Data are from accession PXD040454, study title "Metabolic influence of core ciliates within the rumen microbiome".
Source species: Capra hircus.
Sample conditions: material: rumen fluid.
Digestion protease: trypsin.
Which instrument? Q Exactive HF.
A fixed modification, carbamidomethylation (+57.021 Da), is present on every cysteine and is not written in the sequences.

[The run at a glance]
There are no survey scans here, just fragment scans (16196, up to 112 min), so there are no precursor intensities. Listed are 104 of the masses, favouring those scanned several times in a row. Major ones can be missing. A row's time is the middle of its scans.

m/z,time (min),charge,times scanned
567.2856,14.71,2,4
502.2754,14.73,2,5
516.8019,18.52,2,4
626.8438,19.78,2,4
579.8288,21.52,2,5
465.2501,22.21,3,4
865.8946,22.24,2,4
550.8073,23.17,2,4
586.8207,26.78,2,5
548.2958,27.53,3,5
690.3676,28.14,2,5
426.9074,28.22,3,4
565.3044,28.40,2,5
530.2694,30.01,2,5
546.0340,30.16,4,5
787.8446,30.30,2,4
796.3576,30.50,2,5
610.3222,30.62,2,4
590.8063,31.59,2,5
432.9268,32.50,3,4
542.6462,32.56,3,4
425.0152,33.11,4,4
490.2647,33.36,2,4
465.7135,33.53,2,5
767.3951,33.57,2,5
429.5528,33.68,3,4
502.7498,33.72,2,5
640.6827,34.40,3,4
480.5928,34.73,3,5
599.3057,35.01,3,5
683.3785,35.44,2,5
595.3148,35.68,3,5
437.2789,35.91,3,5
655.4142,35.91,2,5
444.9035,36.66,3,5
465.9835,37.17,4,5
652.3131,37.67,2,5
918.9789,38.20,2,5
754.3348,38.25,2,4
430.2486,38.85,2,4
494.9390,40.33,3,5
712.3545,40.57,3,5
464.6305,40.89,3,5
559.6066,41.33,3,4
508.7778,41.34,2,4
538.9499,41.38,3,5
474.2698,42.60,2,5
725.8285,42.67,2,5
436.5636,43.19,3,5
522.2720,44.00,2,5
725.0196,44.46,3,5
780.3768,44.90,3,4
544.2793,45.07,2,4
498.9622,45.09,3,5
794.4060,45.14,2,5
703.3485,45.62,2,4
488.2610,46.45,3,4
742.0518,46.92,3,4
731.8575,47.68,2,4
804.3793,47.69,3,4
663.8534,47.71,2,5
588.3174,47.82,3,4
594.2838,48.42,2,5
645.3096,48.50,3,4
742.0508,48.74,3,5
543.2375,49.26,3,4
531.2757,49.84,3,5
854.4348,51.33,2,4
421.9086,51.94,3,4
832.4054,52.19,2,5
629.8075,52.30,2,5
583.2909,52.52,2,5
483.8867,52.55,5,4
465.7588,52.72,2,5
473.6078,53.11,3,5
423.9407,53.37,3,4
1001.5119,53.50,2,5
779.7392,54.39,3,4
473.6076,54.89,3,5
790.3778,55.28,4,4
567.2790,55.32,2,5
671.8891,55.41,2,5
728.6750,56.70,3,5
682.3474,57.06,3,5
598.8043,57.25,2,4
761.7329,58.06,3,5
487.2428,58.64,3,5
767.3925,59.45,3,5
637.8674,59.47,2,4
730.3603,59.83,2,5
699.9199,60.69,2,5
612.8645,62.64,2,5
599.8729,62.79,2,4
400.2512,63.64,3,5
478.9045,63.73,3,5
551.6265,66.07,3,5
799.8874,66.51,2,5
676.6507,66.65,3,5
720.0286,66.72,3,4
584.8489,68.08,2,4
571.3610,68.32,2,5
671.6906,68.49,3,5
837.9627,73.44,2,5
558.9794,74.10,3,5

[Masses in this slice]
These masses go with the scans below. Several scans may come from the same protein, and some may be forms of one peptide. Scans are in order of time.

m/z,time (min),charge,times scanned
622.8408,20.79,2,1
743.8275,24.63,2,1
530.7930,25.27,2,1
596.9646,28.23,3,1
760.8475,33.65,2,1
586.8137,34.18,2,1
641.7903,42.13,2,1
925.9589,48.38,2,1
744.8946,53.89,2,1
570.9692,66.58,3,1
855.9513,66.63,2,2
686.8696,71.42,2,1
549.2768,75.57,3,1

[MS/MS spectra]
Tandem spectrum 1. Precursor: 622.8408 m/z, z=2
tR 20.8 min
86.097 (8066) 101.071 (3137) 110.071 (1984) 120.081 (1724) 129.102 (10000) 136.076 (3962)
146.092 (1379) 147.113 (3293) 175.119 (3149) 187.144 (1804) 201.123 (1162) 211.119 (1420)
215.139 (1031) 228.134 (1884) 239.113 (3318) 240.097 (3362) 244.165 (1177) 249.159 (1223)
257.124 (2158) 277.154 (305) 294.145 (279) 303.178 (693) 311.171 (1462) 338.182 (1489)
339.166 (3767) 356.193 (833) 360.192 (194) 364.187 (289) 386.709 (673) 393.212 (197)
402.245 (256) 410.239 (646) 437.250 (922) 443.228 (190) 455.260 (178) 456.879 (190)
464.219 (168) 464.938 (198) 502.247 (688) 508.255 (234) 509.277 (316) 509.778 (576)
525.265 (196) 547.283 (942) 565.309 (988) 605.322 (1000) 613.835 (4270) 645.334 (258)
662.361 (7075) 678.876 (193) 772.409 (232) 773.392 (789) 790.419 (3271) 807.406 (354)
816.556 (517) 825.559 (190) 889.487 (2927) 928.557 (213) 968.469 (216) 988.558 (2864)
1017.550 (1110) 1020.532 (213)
Top hit: unidentified

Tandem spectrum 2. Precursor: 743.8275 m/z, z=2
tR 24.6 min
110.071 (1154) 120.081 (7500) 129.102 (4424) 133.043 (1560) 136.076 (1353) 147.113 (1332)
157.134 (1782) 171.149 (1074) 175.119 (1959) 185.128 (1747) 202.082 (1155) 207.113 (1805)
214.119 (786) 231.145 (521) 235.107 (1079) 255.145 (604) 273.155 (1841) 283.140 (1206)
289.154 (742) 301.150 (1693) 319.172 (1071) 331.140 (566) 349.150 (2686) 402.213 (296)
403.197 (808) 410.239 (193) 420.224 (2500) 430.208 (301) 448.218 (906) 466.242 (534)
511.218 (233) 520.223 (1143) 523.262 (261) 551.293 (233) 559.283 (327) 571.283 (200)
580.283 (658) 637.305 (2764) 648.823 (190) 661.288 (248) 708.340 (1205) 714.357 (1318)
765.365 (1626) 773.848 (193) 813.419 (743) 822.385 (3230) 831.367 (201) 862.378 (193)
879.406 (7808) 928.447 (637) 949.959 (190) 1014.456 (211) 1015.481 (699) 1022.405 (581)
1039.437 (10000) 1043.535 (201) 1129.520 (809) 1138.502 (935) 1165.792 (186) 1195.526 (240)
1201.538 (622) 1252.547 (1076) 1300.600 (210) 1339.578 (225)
Top hit: FSGGVCGGGAGGGFGSR
Match confidence: very high, 99%
Peak labels: y1 175.119, y3 319.172, y4 466.242, y5 523.262, y6 580.283, y7 637.305, y8 708.340, y9 765.365, y10 822.385, y11 879.406, y12 1039.437, y12 2+ 520.223, y13 1138.502, y14 1195.526, y15 1252.547, y16 1339.578, b2 235.107, b4 349.150, b5 448.218, y11-NH3 862.378, y12-NH3 1022.405, y12-H2O 2+ 511.218, y16-H2O 2+ 661.288, b4-H2O 331.140, b5-H2O 430.208, a2 207.113, a5 420.224, internal-SGG 202.082, internal-GGV 214.119, internal-SGGV 301.150, immonium F 120.081, immonium C(cam) 133.043

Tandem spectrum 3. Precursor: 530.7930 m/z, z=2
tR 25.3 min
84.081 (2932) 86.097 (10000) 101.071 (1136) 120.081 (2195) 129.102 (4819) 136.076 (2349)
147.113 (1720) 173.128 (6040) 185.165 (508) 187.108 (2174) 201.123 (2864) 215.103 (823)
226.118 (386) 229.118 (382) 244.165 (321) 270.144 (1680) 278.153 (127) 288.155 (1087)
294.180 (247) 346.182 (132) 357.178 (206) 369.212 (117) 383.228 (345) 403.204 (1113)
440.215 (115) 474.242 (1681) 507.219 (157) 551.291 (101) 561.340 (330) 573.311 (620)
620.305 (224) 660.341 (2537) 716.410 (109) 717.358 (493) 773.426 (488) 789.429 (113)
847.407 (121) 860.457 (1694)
Top hit: SISISVAGGGGR
Match confidence: very high, 99%
Peak labels: y4 346.182, y5 403.204, y6 474.242, y7 573.311, y8 660.341, y9 773.426, y10 860.457, b2 201.123, b3 288.155, b3-H2O 270.144, b4-H2O 383.228, a2 173.128, internal-SV 187.108, immonium L/I 86.097

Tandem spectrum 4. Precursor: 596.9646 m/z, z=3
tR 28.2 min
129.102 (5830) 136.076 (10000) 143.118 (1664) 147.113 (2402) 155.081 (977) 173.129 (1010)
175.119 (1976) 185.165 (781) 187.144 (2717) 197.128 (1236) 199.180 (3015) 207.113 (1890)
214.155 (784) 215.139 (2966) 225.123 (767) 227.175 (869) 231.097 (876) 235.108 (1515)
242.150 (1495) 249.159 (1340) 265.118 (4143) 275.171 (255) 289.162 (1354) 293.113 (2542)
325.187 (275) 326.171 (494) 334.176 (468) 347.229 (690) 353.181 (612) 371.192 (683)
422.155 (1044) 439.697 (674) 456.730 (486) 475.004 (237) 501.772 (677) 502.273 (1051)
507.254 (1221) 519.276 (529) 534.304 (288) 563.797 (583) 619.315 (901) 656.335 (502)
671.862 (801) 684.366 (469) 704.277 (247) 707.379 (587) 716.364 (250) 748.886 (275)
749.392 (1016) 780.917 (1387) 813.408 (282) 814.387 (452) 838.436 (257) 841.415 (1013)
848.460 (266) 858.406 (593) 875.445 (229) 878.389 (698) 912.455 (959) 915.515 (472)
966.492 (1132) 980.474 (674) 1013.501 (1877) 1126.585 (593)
Top hit: YEELQITAGQHGDSLK
Match confidence: very high, 99%
Peak labels: y1 147.113, y3 347.229, y5 519.276, y6 656.335, y8 841.415, y9 912.455, y9 2+ 456.730, y10 1013.501, y10 2+ 507.254, y11 1126.585, y11 2+ 563.797, y13 2+ 684.366, y14 2+ 748.886, y15 2+ 813.408, b2 293.113, b3 422.155, y1-H2O 129.102, y12-NH3 2+ 619.315, a2 265.118, internal-ELQ-H2O 353.181, internal-ELQ 371.192, immonium Y 136.076

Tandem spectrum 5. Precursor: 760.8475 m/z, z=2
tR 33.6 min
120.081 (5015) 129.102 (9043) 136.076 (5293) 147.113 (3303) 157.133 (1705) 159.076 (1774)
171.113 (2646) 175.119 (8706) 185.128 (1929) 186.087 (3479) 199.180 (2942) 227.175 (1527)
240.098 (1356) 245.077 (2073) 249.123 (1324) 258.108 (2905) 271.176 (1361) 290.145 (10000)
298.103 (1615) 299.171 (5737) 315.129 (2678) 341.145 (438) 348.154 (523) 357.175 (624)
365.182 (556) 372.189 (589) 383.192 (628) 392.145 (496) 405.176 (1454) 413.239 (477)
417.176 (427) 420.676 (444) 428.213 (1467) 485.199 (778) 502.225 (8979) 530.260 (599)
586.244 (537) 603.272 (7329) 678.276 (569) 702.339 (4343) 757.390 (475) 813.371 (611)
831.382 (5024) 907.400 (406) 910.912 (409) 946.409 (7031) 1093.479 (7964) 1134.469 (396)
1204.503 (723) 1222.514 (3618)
Top hit: LGQEFDEVTPDDR
Match confidence: very high, 99%
Peak labels: y1 175.119, y2 290.145, y3 405.176, y4 502.225, y5 603.272, y6 702.339, y7 831.382, y8 946.409, y9 1093.479, y10 1222.514, b2 171.113, b3 299.171, b4 428.213, y4-NH3 485.199, y5-NH3 586.244, y7-H2O 813.371, y10-H2O 1204.503, a3 271.176, internal-GQ 186.087, internal-QE-H2O 240.098, internal-DE 245.077, internal-QE 258.108, internal-GQE 315.129, internal-EFD 392.145, immonium F 120.081

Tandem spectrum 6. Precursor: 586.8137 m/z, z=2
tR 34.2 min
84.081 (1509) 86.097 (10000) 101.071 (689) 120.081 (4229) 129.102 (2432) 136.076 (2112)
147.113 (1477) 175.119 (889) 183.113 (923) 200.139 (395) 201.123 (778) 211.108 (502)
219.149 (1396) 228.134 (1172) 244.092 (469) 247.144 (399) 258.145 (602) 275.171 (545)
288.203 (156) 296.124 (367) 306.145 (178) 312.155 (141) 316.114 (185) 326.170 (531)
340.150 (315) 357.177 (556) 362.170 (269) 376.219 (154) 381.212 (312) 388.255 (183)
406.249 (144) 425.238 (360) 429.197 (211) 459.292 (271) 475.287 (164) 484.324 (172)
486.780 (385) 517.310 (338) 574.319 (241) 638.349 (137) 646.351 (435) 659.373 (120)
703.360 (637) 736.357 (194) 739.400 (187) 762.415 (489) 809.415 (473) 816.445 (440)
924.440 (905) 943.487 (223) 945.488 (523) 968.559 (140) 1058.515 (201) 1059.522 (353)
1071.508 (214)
Top hit: LNELEDALQK
Match confidence: very high, 99%
Peak labels: y1 147.113, y2 275.171, y3 388.255, y4 459.292, y5 574.319, y6 703.360, y7 816.445, y8 945.488, y9 1059.522, b2 228.134, b3 357.177, y1-H2O 129.102, y2-NH3 258.145, b2-NH3 211.108, b3-NH3 340.150, a2 200.139, internal-NE 244.092, internal-EDA 316.114, internal-LEDA 429.197, immonium K-NH3 84.081, immonium L/I 86.097, immonium Q 101.071

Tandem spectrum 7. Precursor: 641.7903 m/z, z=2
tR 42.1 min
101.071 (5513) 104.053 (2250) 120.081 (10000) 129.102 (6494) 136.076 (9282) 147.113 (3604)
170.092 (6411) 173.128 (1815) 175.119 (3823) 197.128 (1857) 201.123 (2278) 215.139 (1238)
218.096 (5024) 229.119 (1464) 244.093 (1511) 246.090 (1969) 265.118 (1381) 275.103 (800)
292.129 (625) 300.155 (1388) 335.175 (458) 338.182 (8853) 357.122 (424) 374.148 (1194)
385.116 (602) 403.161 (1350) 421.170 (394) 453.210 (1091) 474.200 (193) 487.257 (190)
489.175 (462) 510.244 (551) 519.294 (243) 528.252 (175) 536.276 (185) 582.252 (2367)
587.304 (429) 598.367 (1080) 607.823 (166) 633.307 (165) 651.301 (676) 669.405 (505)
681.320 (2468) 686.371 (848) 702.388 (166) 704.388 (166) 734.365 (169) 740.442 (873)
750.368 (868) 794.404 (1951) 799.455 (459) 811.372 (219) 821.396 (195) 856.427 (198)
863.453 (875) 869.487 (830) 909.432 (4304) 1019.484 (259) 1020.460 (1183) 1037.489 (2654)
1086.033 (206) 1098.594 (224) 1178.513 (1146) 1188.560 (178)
Top hit: NMQDLVEDYR
Match confidence: very high, 99%
Peak labels: y1 175.119, y2 338.182, y3 453.210, y4 582.252, y5 681.320, y6 794.404, y7 909.432, y8 1037.489, b2 246.090, b3 374.148, b4 489.175, y8-H2O 1019.484, y8-NH3 1020.460, y8-H2O 2+ 510.244, b3-NH3 357.122, a2 218.096, internal-DL-CO 201.123, internal-DL 229.119, internal-QD 244.093, immonium Q 101.071, immonium M 104.053, immonium Y 136.076

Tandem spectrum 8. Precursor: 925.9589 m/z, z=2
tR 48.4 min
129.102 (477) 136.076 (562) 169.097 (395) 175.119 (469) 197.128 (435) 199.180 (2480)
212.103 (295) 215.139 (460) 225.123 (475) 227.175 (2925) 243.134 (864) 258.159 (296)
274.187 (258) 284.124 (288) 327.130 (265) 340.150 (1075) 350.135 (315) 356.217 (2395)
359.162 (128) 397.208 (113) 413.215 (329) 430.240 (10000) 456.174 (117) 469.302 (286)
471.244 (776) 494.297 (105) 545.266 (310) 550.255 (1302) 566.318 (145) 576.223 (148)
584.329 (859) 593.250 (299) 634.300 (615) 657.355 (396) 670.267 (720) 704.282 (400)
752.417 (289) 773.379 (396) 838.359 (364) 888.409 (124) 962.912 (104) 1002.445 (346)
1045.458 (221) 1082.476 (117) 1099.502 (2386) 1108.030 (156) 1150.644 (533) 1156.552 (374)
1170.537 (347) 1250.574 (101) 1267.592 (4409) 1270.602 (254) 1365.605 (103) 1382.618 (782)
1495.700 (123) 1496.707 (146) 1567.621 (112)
Top hit: LLELDPAPNDEVDPGTR
Match confidence: very high, 99%
Peak labels: y1 175.119, y4 430.240, y5 545.266, y7 773.379, y8 888.409, y9 1002.445, y10 1099.502, y10 2+ 550.255, y11 1170.537, y12 1267.592, y12 2+ 634.300, y13 1382.618, y14 1495.700, b2 227.175, b3 356.217, b4 469.302, b5 584.329, b7 752.417, y4-NH3 413.215, y10-NH3 1082.476, y12-NH3 1250.574, b5-H2O 566.318, a2 199.180, internal-PA 169.097, internal-PN 212.103, internal-LE-CO 215.139, internal-LE-H2O 225.123, internal-LE 243.134, internal-DPA 284.124, internal-PND 327.130, internal-LDPA 397.208, internal-PNDE 456.174, internal-LELD 471.244, internal-PNDEVD 670.267, y14 M+1 1496.707

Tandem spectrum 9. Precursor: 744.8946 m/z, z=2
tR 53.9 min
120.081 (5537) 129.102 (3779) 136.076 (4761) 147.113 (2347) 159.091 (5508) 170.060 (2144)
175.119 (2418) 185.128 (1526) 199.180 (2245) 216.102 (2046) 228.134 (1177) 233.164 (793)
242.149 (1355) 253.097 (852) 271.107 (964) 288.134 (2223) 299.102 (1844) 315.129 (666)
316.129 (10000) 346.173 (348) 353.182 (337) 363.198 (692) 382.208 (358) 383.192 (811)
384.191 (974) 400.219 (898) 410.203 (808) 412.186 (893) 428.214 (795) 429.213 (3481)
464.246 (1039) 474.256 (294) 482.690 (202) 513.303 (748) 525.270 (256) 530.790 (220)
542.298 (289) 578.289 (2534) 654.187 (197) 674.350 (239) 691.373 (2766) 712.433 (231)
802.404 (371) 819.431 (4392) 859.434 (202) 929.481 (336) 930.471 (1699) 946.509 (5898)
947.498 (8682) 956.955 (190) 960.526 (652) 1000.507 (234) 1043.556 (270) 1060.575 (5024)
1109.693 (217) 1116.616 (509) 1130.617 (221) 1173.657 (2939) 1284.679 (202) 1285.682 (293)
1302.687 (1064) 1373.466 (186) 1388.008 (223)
Top hit: WELLQQINTSTR
Match confidence: very high, 99%
Peak labels: y1 175.119, y3 363.198, y4 464.246, y5 578.289, y6 691.373, y7 819.431, y8 947.498, y9 1060.575, y9 2+ 530.790, y10 1173.657, b2 316.129, b3 429.213, b4 542.298, y3-NH3 346.173, y6-NH3 674.350, y7-NH3 802.404, y8-H2O 929.481, y8-NH3 930.471, y9-NH3 1043.556, y11-H2O 1284.679, y11-NH3 1285.682, a2 288.134, internal-IN 228.134, internal-LQ 242.149, immonium W 159.091

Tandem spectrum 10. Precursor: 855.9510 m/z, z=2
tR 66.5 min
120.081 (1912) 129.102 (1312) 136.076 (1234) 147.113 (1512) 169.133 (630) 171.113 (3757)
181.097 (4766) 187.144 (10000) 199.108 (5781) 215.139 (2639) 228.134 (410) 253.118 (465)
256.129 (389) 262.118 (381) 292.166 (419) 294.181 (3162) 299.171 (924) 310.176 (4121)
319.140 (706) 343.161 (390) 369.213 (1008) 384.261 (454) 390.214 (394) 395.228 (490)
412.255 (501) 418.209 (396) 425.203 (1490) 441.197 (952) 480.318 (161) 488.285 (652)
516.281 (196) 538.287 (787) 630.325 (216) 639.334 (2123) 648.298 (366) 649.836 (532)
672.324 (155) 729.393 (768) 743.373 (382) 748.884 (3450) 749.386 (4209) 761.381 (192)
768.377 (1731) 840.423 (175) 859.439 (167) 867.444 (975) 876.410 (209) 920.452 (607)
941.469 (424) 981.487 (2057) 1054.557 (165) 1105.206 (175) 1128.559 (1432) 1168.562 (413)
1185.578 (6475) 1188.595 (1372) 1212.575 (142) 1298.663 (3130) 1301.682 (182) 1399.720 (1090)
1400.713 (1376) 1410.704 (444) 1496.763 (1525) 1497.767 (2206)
Top hit: TIPTIGFNVETVEYK
Match confidence: very high, 99%
Peak labels: y1 147.113, y2 310.176, y4 538.287, y5 639.334, y6 768.377, y7 867.444, y8 981.487, y9 1128.559, y10 1185.578, y11 1298.663, y11 2+ 649.836, y12 1399.720, y13 1496.763, y13 2+ 748.884, b2 215.139, y1-H2O 129.102, y2-H2O 292.166, y10-NH3 1168.562, b3-H2O 294.181, b4-H2O 395.228, b10-H2O 1054.557, a2 187.144, internal-IG 171.113, internal-PT-H2O 181.097, internal-PT 199.108, internal-FN 262.118, internal-GFN 319.140, internal-NVE 343.161, internal-PTIG 369.213, internal-GFNV 418.209, internal-PTIGF 516.281, internal-PTIGFN 630.325, immonium F 120.081, immonium Y 136.076, y13 2+ M+1 749.386, y12 M+1 1400.713, y13 M+1 1497.767

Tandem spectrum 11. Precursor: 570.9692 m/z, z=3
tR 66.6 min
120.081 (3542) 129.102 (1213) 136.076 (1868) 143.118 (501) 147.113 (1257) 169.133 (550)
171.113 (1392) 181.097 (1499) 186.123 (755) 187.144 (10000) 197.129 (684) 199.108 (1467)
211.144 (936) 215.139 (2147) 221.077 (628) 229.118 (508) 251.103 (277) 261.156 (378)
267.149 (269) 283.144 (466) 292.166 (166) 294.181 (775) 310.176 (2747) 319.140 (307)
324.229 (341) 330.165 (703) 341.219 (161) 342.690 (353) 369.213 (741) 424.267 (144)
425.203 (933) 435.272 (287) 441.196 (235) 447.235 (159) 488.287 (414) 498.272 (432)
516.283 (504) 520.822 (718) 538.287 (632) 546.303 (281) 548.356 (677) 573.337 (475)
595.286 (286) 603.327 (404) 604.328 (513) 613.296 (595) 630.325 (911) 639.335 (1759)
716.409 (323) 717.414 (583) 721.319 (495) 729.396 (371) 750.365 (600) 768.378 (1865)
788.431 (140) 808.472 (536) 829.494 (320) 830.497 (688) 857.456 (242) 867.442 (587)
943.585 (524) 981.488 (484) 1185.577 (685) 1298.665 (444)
The same neutral mass as scan 10, at another charge and at about the same time. Recurring here: that scan's y2, y4, y5, y6, y7, y8, y10 and y11.
Top hit: TIPTIGFNVETVEYK
Match confidence: very high, 99%
Peak labels: y1 147.113, y2 310.176, y4 538.287, y5 639.335, y6 768.378, y7 867.442, y8 981.488, y10 1185.577, y11 1298.665, b2 215.139, y1-H2O 129.102, y2-H2O 292.166, y6-H2O 750.365, b2-H2O 197.129, b3-H2O 294.181, a2 187.144, internal-IG-CO 143.118, internal-IG 171.113, internal-PT-H2O 181.097, internal-PT 199.108, internal-IP 211.144, internal-VE 229.118, internal-GFN 319.140, internal-VET 330.165, internal-PTIG 369.213, internal-PTIGF 516.283, internal-PTIGFN 630.325, immonium F 120.081, immonium Y 136.076

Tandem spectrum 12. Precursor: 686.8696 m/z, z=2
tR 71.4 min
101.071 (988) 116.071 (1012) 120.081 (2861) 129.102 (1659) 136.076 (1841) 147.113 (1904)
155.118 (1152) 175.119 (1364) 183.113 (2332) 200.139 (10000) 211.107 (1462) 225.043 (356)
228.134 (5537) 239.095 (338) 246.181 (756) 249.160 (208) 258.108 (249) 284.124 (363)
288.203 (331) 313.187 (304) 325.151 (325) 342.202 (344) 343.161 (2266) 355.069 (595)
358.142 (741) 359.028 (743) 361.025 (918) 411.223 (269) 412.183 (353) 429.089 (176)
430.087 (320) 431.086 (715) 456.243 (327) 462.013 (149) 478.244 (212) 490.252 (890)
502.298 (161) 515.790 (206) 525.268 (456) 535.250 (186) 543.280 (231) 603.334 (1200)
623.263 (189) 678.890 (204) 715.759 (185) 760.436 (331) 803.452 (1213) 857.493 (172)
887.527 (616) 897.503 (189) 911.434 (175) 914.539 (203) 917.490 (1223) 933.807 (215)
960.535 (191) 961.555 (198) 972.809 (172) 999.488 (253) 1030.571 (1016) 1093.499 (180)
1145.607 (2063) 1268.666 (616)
Top hit: NLDLNSIIDEVK
Match confidence: very high, 99%
Peak labels: y1 147.113, y2 246.181, y4 490.252, y5 603.334, y7 803.452, y8 917.490, y9 1030.571, y9 2+ 515.790, y10 1145.607, b2 228.134, b3 343.161, b4 456.243, y1-H2O 129.102, b2-NH3 211.107, b3-H2O 325.151, a2 200.139, internal-LDL 342.202

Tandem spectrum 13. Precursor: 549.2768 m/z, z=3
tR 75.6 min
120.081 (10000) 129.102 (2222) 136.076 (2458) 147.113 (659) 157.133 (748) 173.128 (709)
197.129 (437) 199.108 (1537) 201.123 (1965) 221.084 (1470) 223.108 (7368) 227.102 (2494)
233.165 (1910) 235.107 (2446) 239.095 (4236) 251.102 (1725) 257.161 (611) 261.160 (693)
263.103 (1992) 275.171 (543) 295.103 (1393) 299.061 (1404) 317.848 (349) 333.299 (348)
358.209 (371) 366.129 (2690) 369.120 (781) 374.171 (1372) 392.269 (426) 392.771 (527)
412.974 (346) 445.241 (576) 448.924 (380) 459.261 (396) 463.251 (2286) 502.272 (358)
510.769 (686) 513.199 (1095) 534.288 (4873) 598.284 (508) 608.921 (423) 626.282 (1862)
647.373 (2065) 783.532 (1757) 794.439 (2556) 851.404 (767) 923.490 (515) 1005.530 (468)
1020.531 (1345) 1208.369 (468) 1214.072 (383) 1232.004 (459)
Top hit: SYDFLPEFLASTQK
Match confidence: very high, 99%
Peak labels: y1 147.113, y2 275.171, y4 463.251, y5 534.288, y6 647.373, y7 794.439, y8 923.490, y9 1020.531, y9 2+ 510.769, b2 251.102, b3 366.129, b4 513.199, b5 626.282, y1-H2O 129.102, y2-H2O 257.161, y3-H2O 358.209, y4-H2O 445.241, a2 223.108, a5 598.284, internal-PE-CO 199.108, internal-PE 227.102, internal-FL-CO 233.165, internal-DF-CO 235.107, internal-FL 261.160, internal-DF 263.103, internal-PEF 374.171, immonium F 120.081, immonium Y 136.076

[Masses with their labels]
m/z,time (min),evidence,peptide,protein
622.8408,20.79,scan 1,not assigned,-
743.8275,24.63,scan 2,FSGGVCGGGAGGGFGSR,KRT1 (or a close relative)
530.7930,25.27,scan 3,SISISVAGGGGR,KRT1 (or a close relative)
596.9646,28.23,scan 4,YEELQITAGQHGDSLK,KRT1 (or a close relative)
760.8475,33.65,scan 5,LGQEFDEVTPDDR,Fatty acid binding protein 3 (A0A8C2SB58)
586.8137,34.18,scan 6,LNELEDALQK,KRT1 (or a close relative)
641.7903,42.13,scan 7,NMQDLVEDYR,KRT1 (or a close relative)
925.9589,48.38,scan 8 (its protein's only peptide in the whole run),LLELDPAPNDEVDPGTR,CATHL2 (rests on one peptide)
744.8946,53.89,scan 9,WELLQQINTSTR,KRT1 (or a close relative)
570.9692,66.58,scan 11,TIPTIGFNVETVEYK,ARF1
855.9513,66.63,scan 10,TIPTIGFNVETVEYK,ARF1
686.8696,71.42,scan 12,NLDLNSIIDEVK,KRT1 (or a close relative)
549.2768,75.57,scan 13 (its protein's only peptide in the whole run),SYDFLPEFLASTQK,SERPINB1 (rests on one peptide)

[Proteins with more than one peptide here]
- Scans 2, 3, 4, 6, 7, 9 and 12: 7 peptides of Keratin, type II cytoskeletal 1 (KRT1, A0A452GA47). These scans cover residues 49-65, 75-86, 208-219, 254-263, 340-351, 373-388 and 440-449 of its 614 residues.